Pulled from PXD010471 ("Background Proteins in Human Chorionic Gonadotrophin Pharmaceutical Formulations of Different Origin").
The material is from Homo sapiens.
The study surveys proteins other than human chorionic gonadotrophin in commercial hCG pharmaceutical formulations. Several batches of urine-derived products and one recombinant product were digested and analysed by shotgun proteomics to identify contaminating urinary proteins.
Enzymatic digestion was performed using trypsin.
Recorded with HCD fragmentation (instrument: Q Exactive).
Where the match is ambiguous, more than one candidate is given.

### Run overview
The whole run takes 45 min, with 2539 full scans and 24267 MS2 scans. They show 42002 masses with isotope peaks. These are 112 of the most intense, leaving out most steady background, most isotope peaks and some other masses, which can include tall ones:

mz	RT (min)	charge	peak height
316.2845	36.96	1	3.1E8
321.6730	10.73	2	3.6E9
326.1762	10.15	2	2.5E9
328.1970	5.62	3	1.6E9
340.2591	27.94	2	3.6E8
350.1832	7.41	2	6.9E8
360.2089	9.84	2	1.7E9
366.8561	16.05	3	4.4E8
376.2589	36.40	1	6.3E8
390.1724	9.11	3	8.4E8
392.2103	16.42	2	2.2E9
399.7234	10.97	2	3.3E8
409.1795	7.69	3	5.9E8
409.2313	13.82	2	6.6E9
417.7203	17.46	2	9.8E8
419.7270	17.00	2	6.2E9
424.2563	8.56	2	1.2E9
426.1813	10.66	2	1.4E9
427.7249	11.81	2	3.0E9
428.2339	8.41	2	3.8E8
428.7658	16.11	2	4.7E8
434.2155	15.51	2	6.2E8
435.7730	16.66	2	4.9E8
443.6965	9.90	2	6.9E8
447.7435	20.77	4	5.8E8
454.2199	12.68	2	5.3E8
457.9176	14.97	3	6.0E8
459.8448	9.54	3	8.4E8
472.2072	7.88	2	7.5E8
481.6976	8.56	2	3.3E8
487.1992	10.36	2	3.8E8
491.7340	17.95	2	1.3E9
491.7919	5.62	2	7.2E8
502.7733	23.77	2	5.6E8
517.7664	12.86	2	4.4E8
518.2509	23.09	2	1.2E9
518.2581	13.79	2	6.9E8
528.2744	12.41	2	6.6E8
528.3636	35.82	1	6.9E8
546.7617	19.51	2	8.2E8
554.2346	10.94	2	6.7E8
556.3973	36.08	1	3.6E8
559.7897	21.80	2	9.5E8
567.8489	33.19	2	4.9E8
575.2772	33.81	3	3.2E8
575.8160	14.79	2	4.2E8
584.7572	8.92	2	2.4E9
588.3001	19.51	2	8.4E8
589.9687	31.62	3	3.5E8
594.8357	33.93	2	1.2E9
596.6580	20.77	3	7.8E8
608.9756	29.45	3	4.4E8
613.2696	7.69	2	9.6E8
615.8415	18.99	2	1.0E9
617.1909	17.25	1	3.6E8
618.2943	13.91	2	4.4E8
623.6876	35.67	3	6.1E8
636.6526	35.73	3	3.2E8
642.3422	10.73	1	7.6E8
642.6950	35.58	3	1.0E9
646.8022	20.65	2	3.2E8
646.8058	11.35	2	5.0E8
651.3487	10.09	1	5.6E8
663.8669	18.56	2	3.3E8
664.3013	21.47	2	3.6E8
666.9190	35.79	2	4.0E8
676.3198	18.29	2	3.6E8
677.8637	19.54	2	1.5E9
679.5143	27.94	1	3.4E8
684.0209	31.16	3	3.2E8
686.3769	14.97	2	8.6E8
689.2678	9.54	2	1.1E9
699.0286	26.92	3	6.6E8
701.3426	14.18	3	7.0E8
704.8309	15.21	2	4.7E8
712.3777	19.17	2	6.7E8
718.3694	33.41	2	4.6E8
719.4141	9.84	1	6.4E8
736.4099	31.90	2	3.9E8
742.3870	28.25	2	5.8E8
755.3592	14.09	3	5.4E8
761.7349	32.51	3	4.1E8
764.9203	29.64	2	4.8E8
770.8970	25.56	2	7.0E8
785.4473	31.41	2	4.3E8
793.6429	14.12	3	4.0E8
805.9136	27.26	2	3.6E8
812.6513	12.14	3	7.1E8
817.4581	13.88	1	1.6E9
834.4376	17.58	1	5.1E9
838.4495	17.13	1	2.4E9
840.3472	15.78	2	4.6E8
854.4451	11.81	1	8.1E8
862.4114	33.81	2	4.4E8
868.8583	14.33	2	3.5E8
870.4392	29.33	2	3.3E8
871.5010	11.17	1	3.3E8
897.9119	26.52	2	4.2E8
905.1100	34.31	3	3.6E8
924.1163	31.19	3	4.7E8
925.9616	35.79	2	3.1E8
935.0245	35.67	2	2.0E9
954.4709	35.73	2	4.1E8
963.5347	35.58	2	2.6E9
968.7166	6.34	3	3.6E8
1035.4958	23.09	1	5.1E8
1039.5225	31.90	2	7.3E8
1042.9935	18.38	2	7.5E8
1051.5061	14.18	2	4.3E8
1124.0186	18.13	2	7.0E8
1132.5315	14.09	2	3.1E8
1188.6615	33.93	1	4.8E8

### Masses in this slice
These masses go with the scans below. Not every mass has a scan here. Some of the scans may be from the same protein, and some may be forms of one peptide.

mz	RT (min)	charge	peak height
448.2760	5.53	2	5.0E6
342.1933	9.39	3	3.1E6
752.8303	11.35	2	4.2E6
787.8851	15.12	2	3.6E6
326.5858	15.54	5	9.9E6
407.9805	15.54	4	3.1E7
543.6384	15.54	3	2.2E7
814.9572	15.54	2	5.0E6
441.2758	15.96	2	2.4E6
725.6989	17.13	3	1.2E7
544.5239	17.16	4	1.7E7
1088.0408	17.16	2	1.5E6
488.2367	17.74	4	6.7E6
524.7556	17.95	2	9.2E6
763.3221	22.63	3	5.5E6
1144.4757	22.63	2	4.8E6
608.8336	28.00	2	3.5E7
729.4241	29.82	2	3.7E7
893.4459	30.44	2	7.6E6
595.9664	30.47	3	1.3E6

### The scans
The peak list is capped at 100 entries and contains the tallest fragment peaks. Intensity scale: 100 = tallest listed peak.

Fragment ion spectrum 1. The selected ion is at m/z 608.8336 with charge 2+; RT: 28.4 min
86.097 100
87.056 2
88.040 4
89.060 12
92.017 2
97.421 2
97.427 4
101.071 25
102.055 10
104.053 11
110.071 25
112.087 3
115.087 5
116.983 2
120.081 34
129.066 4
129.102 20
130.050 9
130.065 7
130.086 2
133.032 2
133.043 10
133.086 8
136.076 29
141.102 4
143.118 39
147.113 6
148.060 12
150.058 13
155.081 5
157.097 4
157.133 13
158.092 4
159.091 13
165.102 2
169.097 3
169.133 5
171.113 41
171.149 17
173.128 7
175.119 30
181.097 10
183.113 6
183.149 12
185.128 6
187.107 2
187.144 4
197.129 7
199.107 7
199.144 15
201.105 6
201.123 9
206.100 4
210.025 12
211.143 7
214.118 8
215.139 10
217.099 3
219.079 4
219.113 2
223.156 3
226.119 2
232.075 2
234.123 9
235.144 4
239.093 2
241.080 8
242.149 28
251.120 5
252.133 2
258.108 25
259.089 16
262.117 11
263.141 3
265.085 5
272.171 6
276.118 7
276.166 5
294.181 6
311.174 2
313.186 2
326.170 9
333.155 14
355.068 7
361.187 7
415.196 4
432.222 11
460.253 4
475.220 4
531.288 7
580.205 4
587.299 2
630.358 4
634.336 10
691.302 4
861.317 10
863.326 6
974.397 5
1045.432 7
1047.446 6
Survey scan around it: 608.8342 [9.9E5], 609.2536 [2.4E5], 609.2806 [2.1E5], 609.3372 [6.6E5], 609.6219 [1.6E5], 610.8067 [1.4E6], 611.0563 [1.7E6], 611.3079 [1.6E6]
Peak assignments: y1 +E (148.060), y2 +Q (276.118), y5 +PTI (587.299), b2 +VV (199.144), b6 (630.358), y1-H2O (130.050), y2-H2O (258.108), y2-NH3 (259.089), a2 (171.149), internal VVN (313.186), internal NFA (333.155), internal VNF (361.187), internal VNFA (432.222), internal VVNF (460.253), immonium L/I (86.097), immonium N (87.056), immonium Q (101.071), immonium E (102.055), immonium F (120.081)
Peptide call: VVVNFAPTIQE
Probability correct: 50%
Also possible: n/a
From: Neuronal growth regulator 1 (NEGR1, Q7Z3B1), if the peptide is right

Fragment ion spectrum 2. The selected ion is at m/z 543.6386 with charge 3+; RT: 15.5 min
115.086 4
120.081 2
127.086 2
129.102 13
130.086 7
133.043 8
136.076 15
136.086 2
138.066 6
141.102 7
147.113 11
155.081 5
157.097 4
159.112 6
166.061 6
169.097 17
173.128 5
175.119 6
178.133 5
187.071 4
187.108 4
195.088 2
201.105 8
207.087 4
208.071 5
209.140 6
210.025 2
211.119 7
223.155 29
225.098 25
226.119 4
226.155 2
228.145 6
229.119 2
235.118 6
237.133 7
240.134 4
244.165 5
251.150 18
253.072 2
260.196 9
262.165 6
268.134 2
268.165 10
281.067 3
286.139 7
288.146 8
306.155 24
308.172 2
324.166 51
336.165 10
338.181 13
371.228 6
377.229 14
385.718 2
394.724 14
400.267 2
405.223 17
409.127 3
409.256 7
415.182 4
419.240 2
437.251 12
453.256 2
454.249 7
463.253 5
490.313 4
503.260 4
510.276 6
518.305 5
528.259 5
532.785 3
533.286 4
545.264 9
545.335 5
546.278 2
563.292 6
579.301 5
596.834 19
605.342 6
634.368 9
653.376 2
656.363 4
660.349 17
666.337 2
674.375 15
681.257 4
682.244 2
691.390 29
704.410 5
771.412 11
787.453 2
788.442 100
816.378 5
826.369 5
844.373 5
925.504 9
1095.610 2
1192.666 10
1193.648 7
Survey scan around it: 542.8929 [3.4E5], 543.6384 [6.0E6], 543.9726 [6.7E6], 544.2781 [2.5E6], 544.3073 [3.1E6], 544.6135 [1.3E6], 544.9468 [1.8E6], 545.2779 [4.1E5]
Peak assignments: y1 +K (147.113), y2 +P (244.165), y3 +R (400.267), y5 +SF (634.368), y6 +G (691.390), y7 +P (788.442), y7^2 (394.724), y8 +H (925.504), y8^2 (463.253), y10 +AV (1095.610), y11 +P (1192.666), y11^2 (596.834), y12^2 +I (653.376), b2 +VS (187.108), b3 +H (324.166), b4 +I (437.251), b6 +PA (605.342), b7 +V (704.410), y1-H2O (129.102), y1-NH3 (130.086), y2-H2O (226.155), y7-NH3 (771.412), y7-H2O^2 (385.718), y8-H2O^2 (454.249), b2-H2O (169.097), b3-H2O (306.155), b4-H2O (419.240), b11-H2O^2 (532.785), a2 (159.112), a4 (409.256), internal PG-CO (127.086), internal PG (155.081), internal SH-H2O (207.087), internal VH-CO (209.140), internal HI-CO (223.155), internal SH (225.098), internal HP (235.118), internal VH (237.133), internal HI (251.150), internal PAV (268.165), internal AVH (308.172), internal SHI (338.181), internal PAVH (405.223), immonium F (120.081), b11-H2O^2 isotope (533.286)
Peptide call: VSHIPAVHPGSFRPK
Probability correct: 99%
Also possible: n/a
From: HLA class II histocompatibility antigen gamma chain (CD74, P04233)

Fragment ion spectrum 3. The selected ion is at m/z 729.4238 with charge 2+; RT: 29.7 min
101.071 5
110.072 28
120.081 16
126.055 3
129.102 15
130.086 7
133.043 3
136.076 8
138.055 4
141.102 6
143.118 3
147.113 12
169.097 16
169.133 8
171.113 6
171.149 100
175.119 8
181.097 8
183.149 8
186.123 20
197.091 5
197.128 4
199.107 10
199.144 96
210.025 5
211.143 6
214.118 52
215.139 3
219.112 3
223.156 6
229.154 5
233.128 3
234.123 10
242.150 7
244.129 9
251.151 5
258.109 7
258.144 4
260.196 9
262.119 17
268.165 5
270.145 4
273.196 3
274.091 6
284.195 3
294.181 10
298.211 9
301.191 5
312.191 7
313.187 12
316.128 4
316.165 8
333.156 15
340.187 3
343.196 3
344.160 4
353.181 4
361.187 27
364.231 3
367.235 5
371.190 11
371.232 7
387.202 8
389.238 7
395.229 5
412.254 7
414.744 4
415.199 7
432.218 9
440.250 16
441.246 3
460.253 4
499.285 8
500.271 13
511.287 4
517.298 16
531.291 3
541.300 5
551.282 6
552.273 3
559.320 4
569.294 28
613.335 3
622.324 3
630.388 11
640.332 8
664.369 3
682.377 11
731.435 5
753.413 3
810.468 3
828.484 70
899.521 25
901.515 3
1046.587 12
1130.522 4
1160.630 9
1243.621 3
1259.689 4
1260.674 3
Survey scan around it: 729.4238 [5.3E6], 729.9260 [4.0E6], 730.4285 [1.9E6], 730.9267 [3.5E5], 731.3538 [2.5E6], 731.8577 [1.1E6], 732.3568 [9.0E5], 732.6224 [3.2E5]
Peak assignments: y1 +K (147.113), y2 +I (260.196), y3 +E (389.238), y4 +Q (517.298), y5 +I (630.388), y6 +T (731.435), y7 +P (828.484), y7^2 (414.744), y8 +A (899.521), y9 +F (1046.587), y10 +N (1160.630), y11 +V (1259.689), b2 +VV (199.144), b3 +V (298.211), b4 +N (412.254), b5 +F (559.320), y1-H2O (129.102), y1-NH3 (130.086), y3-H2O (371.232), y4-H2O (499.285), y4-NH3 (500.271), y7-H2O (810.468), b4-NH3 (395.229), b6-NH3 (613.335), a2 (171.149), internal AP-CO (141.102), internal AP (169.097), internal PT-CO (171.113), internal PT-H2O (181.097), internal VN-CO (186.123), internal TI-H2O (197.128), internal PT (199.107), internal VN (214.118), internal TI (215.139), internal FA (219.112), internal NF-CO (234.123), internal IQ (242.150), internal QE (258.109), internal NF (262.119), internal APT (270.145), internal PTI-H2O (294.181), internal PTI (312.191), internal VVN (313.187), internal FAP (316.165), internal NFA (333.156), internal TIQ (343.196), internal IQE-H2O (353.181), internal VNF (361.187), internal IQE (371.190), internal PTIQ (440.250), internal VVNF (460.253), internal PTIQE (569.294), internal PTIQEI (682.377), immonium Q (101.071), immonium F (120.081)
Peptide call: VVVNFAPTIQEIK
Probability correct: 99%
Also possible: n/a
From: Neuronal growth regulator 1 (NEGR1, Q7Z3B1)

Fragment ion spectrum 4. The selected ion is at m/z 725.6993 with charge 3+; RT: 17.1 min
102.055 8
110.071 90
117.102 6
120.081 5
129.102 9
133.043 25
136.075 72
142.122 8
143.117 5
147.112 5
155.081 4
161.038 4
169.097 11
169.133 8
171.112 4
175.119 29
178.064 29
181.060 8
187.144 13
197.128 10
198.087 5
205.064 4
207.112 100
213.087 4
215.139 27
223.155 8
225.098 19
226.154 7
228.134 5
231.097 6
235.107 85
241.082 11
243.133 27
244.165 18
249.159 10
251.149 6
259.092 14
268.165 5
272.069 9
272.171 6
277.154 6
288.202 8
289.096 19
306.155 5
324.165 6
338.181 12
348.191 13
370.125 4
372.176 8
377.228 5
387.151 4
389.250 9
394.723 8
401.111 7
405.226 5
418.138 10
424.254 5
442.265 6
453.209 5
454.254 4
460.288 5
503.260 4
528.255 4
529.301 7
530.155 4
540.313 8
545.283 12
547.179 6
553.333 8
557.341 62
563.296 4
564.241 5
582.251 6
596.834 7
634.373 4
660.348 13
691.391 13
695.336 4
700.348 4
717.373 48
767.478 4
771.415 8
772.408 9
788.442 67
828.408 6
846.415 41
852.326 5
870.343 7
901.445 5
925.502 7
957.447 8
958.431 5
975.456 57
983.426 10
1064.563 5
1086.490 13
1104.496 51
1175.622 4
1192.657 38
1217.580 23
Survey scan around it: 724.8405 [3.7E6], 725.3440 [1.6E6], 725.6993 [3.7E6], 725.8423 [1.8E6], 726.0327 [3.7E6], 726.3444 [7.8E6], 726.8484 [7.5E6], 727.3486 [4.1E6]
Against scan 2, the neutral mass is about 546.18 Da heavier. Recurring here: scan 2's y2, y5, y6, y7, y7^2, y8, y11 and y11^2. Shifted by that mass: that scan's b3 to 870.343 (b7 here), b4 to 983.426 (b8 here).
Peak assignments: y1 +K (147.112), y2 +P (244.165), y5 +SFR (634.373), y6 +G (691.391), y7 +P (788.442), y7^2 (394.723), y8 +H (925.502), y11 +PAV (1192.657), y11^2 (596.834), b2 +C(cam)Q (289.096), b3 +E (418.138), b4 +E (547.179), b7 +VSH (870.343), b8 +I (983.426), y1-H2O (129.102), y2-H2O (226.154), y7-NH3 (771.415), y8-H2O^2 (454.254), y11-NH3 (1175.622), b2-NH3 (272.069), b3-NH3 (401.111), b4-NH3 (530.155), b7-H2O (852.326), b17-H2O^2 (957.447), a1 (133.043), internal PAV (268.165), internal VSH-H2O (306.155), internal VSH (324.165), internal SHI (338.181), internal QEE (387.151), internal PAVH (405.226), internal EVSH (453.209), internal PGSFR (545.283), immonium E (102.055), immonium H (110.071), immonium F (120.081)
Peptide call: C(cam)QEEVSHIPAVHPGSFRPK
Probability correct: 99%
Also possible: n/a
From: HLA class II histocompatibility antigen gamma chain (CD74, P04233)

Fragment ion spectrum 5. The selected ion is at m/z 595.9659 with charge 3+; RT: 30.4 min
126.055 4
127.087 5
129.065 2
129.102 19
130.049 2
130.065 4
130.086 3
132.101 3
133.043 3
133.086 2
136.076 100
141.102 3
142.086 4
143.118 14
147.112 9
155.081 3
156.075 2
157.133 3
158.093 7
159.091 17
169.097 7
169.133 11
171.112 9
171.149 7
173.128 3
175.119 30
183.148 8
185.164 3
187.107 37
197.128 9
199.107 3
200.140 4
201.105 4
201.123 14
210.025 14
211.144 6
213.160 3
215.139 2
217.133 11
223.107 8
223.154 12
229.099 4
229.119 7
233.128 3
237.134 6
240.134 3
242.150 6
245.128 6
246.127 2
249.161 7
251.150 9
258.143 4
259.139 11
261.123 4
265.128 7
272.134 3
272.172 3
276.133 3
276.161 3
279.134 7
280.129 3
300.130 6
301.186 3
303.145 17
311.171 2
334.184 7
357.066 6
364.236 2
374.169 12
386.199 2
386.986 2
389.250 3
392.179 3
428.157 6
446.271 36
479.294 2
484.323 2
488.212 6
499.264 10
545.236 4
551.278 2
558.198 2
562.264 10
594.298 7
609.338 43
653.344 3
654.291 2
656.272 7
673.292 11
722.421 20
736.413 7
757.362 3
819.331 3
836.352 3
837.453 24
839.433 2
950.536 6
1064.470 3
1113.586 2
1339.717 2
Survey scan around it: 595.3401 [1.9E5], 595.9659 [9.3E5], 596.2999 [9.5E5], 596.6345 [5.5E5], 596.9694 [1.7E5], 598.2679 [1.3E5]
Peak assignments: y1 +R (175.119), y2 +T (276.161), y3 +I (389.250), y4 +G (446.271), y5 +Y (609.338), y6 +I (722.421), y7 +D (837.453), y8 +L (950.536), y9 +Y (1113.586), b2 +PF (245.128), b3 +E (374.169), b4 +N (488.212), b5 +G (545.236), b6 +Q (673.292), b7 +Y (836.352), b9 +LD (1064.470), y1-NH3 (158.093), y2-NH3 (259.139), b6-NH3 (656.272), b7-NH3 (819.331), a2 (217.133), internal GI-CO (143.118), internal GI (171.112), internal IT-H2O (197.128), internal LD-CO (201.123), internal IT (215.139), internal LD (229.119), internal NGQ (300.130), internal YLD (392.179), immonium Y (136.076)
Peptide call: PFENGQYLDIYGITR
Probability correct: 99%
Also possible: n/a
From: Neuronal growth regulator 1 (NEGR1, Q7Z3B1)

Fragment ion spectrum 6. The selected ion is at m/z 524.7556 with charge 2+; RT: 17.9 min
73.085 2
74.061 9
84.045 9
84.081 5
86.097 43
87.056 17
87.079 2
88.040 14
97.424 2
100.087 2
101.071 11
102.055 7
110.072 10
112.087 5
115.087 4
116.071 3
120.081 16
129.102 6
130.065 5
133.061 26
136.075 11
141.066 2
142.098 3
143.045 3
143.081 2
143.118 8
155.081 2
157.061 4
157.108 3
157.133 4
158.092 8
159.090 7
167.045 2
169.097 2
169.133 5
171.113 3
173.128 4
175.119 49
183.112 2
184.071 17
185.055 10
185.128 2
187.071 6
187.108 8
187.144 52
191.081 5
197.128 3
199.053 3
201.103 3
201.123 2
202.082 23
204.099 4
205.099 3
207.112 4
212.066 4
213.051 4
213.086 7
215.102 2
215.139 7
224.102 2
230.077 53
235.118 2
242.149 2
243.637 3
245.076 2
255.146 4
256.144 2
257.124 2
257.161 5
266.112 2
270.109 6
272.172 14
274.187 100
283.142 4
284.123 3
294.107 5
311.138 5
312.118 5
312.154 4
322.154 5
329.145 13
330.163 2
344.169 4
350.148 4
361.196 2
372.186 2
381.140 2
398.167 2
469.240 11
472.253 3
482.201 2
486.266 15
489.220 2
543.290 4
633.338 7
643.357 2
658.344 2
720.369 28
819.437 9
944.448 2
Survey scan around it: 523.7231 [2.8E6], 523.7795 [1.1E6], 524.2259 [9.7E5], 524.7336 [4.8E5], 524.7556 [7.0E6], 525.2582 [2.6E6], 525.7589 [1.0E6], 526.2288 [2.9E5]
Peak assignments: y1 +R (175.119), y2 +V (274.187), y4 +PD (486.266), y4^2 (243.637), y5 +F (633.338), y6 +S (720.369), y7 +V (819.437), b2 +ND (230.077), b3 +V (329.145), y1-H2O (157.108), y1-NH3 (158.092), y2-NH3 (257.161), y3-NH3 (372.186), y4-NH3 (469.240), b2-H2O (212.066), b2-NH3 (213.051), b3-H2O (311.138), b3-NH3 (312.118), b4-H2O (398.167), a1 (87.056), a2 (202.082), internal VS-H2O (169.097), internal VS (187.108), internal PD (213.086), internal DV (215.102), internal PDV (312.154), immonium D (88.040), immonium R-NH3 (112.087), immonium F (120.081)
Peptide call: NDVSFPDVR
Probability correct: 99%
Also possible: n/a
From: Neuronal growth regulator 1 (NEGR1, Q7Z3B1)

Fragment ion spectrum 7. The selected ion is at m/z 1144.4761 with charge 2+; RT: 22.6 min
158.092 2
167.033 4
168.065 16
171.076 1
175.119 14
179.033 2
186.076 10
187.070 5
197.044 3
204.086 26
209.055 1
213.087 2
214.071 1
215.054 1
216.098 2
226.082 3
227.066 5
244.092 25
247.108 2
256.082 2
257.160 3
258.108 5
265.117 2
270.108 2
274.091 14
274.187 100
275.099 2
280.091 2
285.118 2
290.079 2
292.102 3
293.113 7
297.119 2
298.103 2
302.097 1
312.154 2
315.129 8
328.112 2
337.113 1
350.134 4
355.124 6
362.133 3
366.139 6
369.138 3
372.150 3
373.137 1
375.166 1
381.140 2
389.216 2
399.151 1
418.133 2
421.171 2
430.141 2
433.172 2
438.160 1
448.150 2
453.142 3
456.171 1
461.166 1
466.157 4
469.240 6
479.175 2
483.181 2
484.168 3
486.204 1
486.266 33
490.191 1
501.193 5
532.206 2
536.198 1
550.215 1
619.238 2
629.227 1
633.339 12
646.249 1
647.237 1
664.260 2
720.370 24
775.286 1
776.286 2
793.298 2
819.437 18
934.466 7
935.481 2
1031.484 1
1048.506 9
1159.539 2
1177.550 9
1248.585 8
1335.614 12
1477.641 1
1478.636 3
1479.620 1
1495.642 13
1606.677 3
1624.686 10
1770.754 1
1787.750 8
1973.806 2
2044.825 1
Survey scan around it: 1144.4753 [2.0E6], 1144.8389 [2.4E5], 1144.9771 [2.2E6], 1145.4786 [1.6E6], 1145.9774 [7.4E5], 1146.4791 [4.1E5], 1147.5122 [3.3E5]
Relative to scan 6, this peptide measures about 1239.44 Da heavier. Shared peaks include that scan's y1, y2, y4, y5, y6 and y7.
Peak assignments: y1 +R (175.119), y2 +V (274.187), y3 +D (389.216), y4 +P (486.266), y5 +F (633.339), y6 +S (720.370), y7 +V (819.437), y8 +D (934.466), y9 +N (1048.506), y10 +E (1177.550), y11 +A (1248.585), y12 +S (1335.614), y13 +C(cam) (1495.642), y14 +E (1624.686), y15 +Y (1787.750), y17 +GE (1973.806), b2 +DQ (244.092), b3 +A (315.129), b4 +G (372.150), b5 +E (501.193), b6 +Y (664.260), b7 +E (793.298), y1-NH3 (158.092), y2-NH3 (257.160), y4-NH3 (469.240), y9-NH3 (1031.484), y10-H2O (1159.539), y13-H2O (1477.641), y14-H2O (1606.677), b2-H2O (226.082), b2-NH3 (227.066), b3-H2O (297.119), b3-NH3 (298.103), b4-NH3 (355.124), b5-H2O (483.181), b5-NH3 (484.168), b6-H2O (646.249), b7-H2O (775.286), a2 (216.098), internal GE (187.070), internal PD (213.087), internal AGE (258.108), internal EY-CO (265.117), internal EC(cam) (290.079), internal EY (293.113), internal PDV (312.154), internal GEY (350.134), internal AGEY (421.171), internal EC(cam)SA (448.150), internal YEC(cam) (453.142), internal GEYE (479.175)
Peptide call: DQAGEYEC(cam)SAENDVSFPDVR
Probability correct: 99%
Also possible: n/a
From: Neuronal growth regulator 1 (NEGR1, Q7Z3B1)

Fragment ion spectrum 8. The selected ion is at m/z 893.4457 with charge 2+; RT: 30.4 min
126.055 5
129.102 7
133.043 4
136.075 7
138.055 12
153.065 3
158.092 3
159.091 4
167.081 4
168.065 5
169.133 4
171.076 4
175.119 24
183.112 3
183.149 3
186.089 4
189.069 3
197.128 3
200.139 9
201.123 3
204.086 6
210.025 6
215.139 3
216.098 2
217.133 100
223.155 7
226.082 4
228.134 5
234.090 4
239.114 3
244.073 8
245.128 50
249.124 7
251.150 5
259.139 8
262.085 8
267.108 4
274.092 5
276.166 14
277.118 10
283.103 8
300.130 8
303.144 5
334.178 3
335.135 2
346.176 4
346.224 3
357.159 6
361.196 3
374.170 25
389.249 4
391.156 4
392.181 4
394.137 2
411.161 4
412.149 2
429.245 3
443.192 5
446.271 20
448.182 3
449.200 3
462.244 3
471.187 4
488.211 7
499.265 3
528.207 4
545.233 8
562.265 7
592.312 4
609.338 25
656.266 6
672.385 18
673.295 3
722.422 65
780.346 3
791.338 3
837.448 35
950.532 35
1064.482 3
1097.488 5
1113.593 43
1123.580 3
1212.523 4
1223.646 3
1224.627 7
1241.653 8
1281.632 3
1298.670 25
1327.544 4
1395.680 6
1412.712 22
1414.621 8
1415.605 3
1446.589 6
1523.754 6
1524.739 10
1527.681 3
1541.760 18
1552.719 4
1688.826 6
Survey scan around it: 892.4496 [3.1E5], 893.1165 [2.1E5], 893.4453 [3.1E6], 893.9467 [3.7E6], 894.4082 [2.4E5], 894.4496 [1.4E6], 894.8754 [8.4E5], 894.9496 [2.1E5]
Same neutral mass as scan 5, in a different charge state and at about the same time. Shared peaks include scan 5's y2, y3, y4, y5, y6, y7, y8 and y9.
Peak assignments: y1 +R (175.119), y2 +T (276.166), y3 +I (389.249), y4 +G (446.271), y5 +Y (609.338), y6 +I (722.422), y7 +D (837.448), y8 +L (950.532), y9 +Y (1113.593), y10 +Q (1241.653), y11 +G (1298.670), y12 +N (1412.712), y13 +E (1541.760), y14 +F (1688.826), b2 +PF (245.128), b3 +E (374.170), b4 +N (488.211), b5 +G (545.233), b6 +Q (673.295), y1-NH3 (158.092), y2-NH3 (259.139), y4-NH3 (429.245), y5-NH3 (592.312), y10-H2O (1223.646), y10-NH3 (1224.627), y11-NH3 (1281.632), y12-NH3 (1395.680), y13-H2O (1523.754), y13-NH3 (1524.739), b4-NH3 (471.187), b5-NH3 (528.207), b6-NH3 (656.266), a2 (217.133), a3 (346.176), internal GQ (186.089), internal IT-H2O (197.128), internal IT (215.139), internal FE-CO (249.124), internal FE (277.118), internal NGQ (300.130), internal IYG (334.178), internal YLD (392.181), internal FENG (448.182), internal DIYG (449.200), immonium Y (136.075)
Peptide call: PFENGQYLDIYGITR
Probability correct: 99%
Also possible: n/a
From: Neuronal growth regulator 1 (NEGR1, Q7Z3B1)

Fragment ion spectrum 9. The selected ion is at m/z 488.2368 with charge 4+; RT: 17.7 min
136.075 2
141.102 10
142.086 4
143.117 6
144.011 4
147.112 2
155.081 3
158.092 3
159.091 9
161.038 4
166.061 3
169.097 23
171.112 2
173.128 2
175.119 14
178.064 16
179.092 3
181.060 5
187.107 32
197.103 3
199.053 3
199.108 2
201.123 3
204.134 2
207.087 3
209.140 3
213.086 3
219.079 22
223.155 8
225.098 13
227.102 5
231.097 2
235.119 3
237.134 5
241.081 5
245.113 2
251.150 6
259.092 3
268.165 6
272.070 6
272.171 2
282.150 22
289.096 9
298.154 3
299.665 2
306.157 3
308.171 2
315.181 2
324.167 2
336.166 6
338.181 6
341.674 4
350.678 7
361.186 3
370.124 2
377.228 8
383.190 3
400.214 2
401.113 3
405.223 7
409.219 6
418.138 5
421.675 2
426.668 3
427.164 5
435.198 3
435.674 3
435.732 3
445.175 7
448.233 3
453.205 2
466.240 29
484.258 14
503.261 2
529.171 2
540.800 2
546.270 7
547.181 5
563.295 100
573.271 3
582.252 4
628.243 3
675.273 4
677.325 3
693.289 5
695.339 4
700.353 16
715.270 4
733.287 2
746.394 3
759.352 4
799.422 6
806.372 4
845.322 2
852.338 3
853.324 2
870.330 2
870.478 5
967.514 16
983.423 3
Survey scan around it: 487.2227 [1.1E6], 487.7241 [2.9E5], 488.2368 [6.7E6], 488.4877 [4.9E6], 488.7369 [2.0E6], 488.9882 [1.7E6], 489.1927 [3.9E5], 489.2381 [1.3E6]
Against scan 4, this peptide measures about 225.16 Da lighter. Shared peaks include that scan's b2, b3, b4 and b8. Moved by the same mass, divided by the ion's charge: that scan's y5 to 409.219 (y3 here), y6 to 466.240 (y4 here), y7 to 563.295 (y5 here), y7^2 to 282.150 (y5^2 here), y8 to 700.353 (y6 here).
Peak assignments: y1 +R (175.119), y3 +SF (409.219), y4 +G (466.240), y5 +P (563.295), y5^2 (282.150), y6 +H (700.353), y6^2 (350.678), y7 +V (799.422), y7^2 (400.214), y8^2 +A (435.732), y9 +P (967.514), y9^2 (484.258), y10^2 +I (540.800), b2 +C(cam)Q (289.096), b3 +E (418.138), b4 +E (547.181), b6 +VS (733.287), b7^2 +H (435.674), b8 +I (983.423), y1-NH3 (158.092), y4-H2O (448.233), y5-NH3 (546.270), y6-H2O^2 (341.674), b2-NH3 (272.070), b3-NH3 (401.113), b4-H2O (529.171), b5-H2O (628.243), b6-H2O (715.270), b7-H2O^2 (426.668), b7-NH3^2 (427.164), internal PA-CO (141.102), internal AV-CO (143.117), internal PG (155.081), internal PA (169.097), internal AV (171.112), internal VS (187.107), internal SH-CO (197.103), internal SH-H2O (207.087), internal VH-CO (209.140), internal HI-CO (223.155), internal SH (225.098), internal EE-CO (231.097), internal HP (235.119), internal VH (237.134), internal EE-H2O (241.081), internal HI (251.150), internal EE (259.092), internal PAV (268.165), internal VSH-H2O (306.157), internal AVH (308.171), internal VSH (324.167), internal SHI (338.181), internal PAVH (405.223), internal EVSH (453.205)
Peptide call: C(cam)QEEVSHIPAVHPGSFR
Probability correct: 99%
Also possible: n/a
From: HLA class II histocompatibility antigen gamma chain (CD74, P04233)

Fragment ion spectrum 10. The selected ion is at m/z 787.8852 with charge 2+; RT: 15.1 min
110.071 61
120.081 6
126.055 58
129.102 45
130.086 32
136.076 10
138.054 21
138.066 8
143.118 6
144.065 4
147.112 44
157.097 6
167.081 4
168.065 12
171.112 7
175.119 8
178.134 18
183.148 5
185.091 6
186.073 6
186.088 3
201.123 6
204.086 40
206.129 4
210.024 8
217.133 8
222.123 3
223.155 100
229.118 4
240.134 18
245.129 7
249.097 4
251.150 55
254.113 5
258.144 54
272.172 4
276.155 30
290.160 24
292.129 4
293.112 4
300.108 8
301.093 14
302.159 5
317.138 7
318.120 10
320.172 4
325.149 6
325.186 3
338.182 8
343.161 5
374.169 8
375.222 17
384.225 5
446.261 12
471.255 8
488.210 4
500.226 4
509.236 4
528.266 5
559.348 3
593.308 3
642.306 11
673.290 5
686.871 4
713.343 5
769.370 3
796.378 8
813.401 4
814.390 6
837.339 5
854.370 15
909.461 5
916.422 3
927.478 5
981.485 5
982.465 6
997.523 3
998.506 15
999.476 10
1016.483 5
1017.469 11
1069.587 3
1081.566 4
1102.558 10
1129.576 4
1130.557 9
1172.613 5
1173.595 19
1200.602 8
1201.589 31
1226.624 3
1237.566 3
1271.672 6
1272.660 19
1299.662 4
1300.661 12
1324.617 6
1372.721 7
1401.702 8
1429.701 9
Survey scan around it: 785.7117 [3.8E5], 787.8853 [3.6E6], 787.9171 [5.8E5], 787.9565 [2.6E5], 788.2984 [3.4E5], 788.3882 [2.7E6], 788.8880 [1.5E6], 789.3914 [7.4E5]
Peak assignments: y7 (854.370), y8 +K (982.465), y12 (1324.617), b2 +HI (251.150), b3 +S (338.182), b6 +PSA (593.308), y2-H2O (292.129), y2-NH3 (293.112), y7-NH3 (837.339), b3-H2O (320.172), a2 (223.155), internal SPSA (343.161), internal PFE (374.169), internal PSAK (384.225), internal PFENGQ (673.290), immonium H (110.071), immonium F (120.081), immonium Y (136.076)
Peptide call: HISPSAKPFENGQY
Probability correct: 35%
Also possible: n/a
From: Neuronal growth regulator 1 (NEGR1, Q7Z3B1), if the peptide is right

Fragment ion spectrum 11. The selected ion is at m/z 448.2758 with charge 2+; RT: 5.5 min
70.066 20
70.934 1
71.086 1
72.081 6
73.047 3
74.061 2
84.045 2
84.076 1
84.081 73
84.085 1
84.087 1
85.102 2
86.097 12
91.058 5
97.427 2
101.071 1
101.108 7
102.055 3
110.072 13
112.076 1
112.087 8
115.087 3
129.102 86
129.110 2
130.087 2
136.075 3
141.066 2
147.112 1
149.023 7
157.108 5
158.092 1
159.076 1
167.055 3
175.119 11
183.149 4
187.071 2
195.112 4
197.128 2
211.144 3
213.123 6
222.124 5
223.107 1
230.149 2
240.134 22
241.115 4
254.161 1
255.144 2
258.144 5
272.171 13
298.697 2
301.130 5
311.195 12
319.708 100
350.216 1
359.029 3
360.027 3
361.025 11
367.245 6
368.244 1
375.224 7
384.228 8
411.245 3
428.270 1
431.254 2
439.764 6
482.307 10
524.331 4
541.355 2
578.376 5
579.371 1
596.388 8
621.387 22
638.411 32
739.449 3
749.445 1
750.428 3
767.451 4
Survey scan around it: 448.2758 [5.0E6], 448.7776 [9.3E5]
Peak assignments: y1 +R (175.119), y2 +P (272.171), y6 (767.451), y6^2 (384.228), y1-H2O (157.108), y1-NH3 (158.092), y2-H2O (254.161), y2-NH3 (255.144), y3-H2O (367.245), y6-H2O (749.445), y6-NH3 (750.428), y6-H2O^2 (375.224), a1 (101.108), precursor-NH3^2 (439.764), immonium P (70.066), immonium E-H2O (84.045), immonium K-NH3 (84.081), immonium L/I (86.097), immonium E (102.055), immonium R-NH3 (112.087)
Peptide call: KRPELPR
Probability correct: 80%
Also possible: n/a
From: Transcription elongation factor A protein 2 (TCEA2, Q15560), if the peptide is right

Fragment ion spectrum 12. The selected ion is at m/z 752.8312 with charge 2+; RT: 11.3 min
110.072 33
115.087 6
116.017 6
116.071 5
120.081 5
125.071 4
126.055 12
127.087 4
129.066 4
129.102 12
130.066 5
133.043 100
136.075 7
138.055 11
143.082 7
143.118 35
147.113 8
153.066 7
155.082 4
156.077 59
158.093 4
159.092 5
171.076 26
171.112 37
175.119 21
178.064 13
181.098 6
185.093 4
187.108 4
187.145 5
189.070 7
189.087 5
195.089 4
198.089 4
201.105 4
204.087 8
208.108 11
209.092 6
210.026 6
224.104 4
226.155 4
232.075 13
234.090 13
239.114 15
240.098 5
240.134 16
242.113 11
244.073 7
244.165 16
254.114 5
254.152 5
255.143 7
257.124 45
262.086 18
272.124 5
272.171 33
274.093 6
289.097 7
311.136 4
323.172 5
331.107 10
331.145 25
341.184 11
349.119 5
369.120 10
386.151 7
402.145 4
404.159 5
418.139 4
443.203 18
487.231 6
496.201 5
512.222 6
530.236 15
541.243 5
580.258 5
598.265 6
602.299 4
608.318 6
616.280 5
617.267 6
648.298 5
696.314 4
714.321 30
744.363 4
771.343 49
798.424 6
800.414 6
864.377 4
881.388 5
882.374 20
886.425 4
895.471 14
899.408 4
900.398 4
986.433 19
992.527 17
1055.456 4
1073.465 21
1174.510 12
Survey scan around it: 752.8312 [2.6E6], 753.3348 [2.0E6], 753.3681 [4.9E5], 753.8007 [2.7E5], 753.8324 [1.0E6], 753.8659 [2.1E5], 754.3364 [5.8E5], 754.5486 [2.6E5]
Peak assignments: y1 +H (156.077), y2 +T (257.124), y3 +W (443.203), y4 +S (530.236), y5 +S (617.267), y6 +P (714.321), y7 +G (771.343), y8 +Q (899.408), y9 +S (986.433), y10 +S (1073.465), y11 +T (1174.510), b2 +VA (171.112), b3 +C(cam) (331.145), y2-H2O (239.114), y4-H2O (512.222), y6-H2O (696.314), y8-H2O (881.388), y8-NH3 (882.374), y10-H2O (1055.456), a2 (143.118), internal GP-CO (127.087), internal GP (155.082), internal TS-H2O (171.076), internal PS (185.093), internal TS (189.087), internal GPS-H2O (224.104), internal AC(cam) (232.075), internal C(cam)T-CO (234.090), internal GPS (242.113), internal C(cam)T-H2O (244.073), internal PSS-H2O (254.114), internal C(cam)T (262.086), internal PSS (272.124), internal C(cam)TS-H2O (331.107), internal C(cam)TS (349.119), immonium H (110.072), immonium C(cam) (133.043), immonium W (159.092)
Peptide call: VAC(cam)TSSQGPSSWTH
Probability correct: 99%
Also possible: n/a
From: Tyrosine-protein kinase receptor UFO (AXL, P30530)

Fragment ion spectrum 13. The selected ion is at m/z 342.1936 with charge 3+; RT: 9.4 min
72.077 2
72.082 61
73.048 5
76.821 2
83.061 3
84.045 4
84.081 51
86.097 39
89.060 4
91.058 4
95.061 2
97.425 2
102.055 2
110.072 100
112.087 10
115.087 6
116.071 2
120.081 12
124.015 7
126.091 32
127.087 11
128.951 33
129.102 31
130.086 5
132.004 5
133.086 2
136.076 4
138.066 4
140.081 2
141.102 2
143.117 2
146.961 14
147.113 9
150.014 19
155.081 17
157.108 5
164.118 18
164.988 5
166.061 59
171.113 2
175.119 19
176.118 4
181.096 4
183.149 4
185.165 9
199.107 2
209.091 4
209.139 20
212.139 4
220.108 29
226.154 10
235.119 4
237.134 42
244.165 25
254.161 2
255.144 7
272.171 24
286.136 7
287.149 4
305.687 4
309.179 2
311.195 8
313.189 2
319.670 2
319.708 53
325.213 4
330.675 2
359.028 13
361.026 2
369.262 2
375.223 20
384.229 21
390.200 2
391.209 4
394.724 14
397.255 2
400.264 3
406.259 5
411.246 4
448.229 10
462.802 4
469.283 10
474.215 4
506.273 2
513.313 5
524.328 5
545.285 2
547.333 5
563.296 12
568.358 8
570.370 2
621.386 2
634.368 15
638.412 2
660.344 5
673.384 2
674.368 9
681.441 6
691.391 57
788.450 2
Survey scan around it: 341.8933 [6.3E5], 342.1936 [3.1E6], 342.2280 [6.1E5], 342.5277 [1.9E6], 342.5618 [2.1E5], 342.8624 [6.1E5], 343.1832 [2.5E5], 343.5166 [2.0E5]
Relative to scan 2, this peptide measures about 604.34 Da lighter. The peaks in common include that scan's y1, y2, y3, y5, y6, y7 and y7^2.
Peak assignments: y1 +K (147.113), y2 +P (244.165), y3 +R (400.264), y4 +F (547.333), y5 +S (634.368), y6 +G (691.391), y7 +P (788.450), y7^2 (394.724), b2 +VH (237.134), b4 +PG (391.209), y1-H2O (129.102), y1-NH3 (130.086), y2-H2O (226.154), y5-NH3^2 (309.179), y6-H2O (673.384), y6-NH3 (674.368), a2 (209.139), internal GSFR (448.229), internal PGSFR (545.285), immonium V (72.082), immonium K-NH3 (84.081), immonium H (110.072), immonium R-NH3 (112.087), immonium F (120.081)
Peptide call: VHPGSFRPK
Probability correct: 99%
Also possible: n/a
From: HLA class II histocompatibility antigen gamma chain (CD74, P04233)

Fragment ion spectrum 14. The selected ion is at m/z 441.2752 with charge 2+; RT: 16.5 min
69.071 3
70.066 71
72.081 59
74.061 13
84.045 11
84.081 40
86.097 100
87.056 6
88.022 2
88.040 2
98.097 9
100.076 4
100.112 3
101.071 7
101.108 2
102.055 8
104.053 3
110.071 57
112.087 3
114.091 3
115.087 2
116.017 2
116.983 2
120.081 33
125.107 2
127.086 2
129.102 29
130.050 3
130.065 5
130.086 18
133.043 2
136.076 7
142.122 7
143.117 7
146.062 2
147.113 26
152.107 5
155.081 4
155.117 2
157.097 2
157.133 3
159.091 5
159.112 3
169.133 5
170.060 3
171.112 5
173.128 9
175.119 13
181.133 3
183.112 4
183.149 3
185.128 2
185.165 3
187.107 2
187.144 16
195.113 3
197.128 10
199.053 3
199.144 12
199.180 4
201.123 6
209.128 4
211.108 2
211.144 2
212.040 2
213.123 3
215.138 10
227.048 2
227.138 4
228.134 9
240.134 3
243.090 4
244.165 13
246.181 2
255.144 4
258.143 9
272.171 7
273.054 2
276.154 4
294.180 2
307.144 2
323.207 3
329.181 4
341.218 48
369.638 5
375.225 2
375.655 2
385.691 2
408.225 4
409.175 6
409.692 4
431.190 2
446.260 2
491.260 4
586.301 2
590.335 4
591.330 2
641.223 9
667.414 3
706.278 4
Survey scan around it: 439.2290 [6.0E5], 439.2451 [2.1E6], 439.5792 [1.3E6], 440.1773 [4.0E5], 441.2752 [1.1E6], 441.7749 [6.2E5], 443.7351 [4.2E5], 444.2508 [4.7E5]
Peak assignments: y1 +K (147.113), y2 +P (244.165), y3 +P (341.218), y6 +VQV (667.414), b2 +LT (215.138), y1-H2O (129.102), y1-NH3 (130.086), y2-NH3 (227.138), y3-H2O (323.207), b2-H2O (197.128), a2 (187.144), internal TV-CO (173.128), internal TV-H2O (183.112), internal PP (195.113), internal TV (201.123), internal VQ (228.134), internal VPP (294.180), internal TVQ (329.181), immonium P (70.066), immonium V (72.081), immonium T (74.061), immonium Q-NH3 (84.045), immonium K-NH3 (84.081), immonium L/I (86.097), immonium Q (101.071), immonium K (101.108)
Peptide call: LTVQVPPK
Probability correct: 90%
Also possible: n/a
From: Neuronal growth regulator 1 (NEGR1, Q7Z3B1)

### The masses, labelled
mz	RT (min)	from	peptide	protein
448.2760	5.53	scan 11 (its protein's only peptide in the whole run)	KRPELPR (uncertain)	TCEA2, if the peptide is right (rests on one peptide)
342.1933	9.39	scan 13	VHPGSFRPK	CD74
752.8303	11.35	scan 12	VAC(cam)TSSQGPSSWTH	AXL
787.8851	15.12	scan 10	HISPSAKPFENGQY (only a guess)	NEGR1, if the peptide is right
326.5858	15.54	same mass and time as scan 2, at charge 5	VSHIPAVHPGSFRPK	CD74
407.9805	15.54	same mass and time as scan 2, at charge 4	VSHIPAVHPGSFRPK	CD74
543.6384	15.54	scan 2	VSHIPAVHPGSFRPK	CD74
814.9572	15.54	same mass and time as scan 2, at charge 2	VSHIPAVHPGSFRPK	CD74
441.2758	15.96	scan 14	LTVQVPPK	NEGR1
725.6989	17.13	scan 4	C(cam)QEEVSHIPAVHPGSFRPK	CD74
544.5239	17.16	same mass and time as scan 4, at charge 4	C(cam)QEEVSHIPAVHPGSFRPK	CD74
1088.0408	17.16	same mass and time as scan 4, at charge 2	C(cam)QEEVSHIPAVHPGSFRPK	CD74
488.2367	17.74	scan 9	C(cam)QEEVSHIPAVHPGSFR	CD74
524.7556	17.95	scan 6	NDVSFPDVR	NEGR1
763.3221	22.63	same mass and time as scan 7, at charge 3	DQAGEYEC(cam)SAENDVSFPDVR	NEGR1
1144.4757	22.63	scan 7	DQAGEYEC(cam)SAENDVSFPDVR	NEGR1
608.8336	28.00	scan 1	VVVNFAPTIQE (uncertain)	NEGR1, if the peptide is right
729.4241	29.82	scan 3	VVVNFAPTIQEIK	NEGR1
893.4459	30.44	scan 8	PFENGQYLDIYGITR	NEGR1
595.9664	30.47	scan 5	PFENGQYLDIYGITR	NEGR1

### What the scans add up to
- Scans 2, 4, 9 and 13: 4 peptides of HLA class II histocompatibility antigen gamma chain (CD74, P04233). These scans cover residues 213-231 of its 296 residues.
- Scans 3, 5, 6, 7, 8 and 14: 5 peptides of Neuronal growth regulator 1 (NEGR1, Q7Z3B1). These scans cover residues 133-140, 181-215 and 219-231 of its 354 residues. Scans 1 and 10 may belong here too.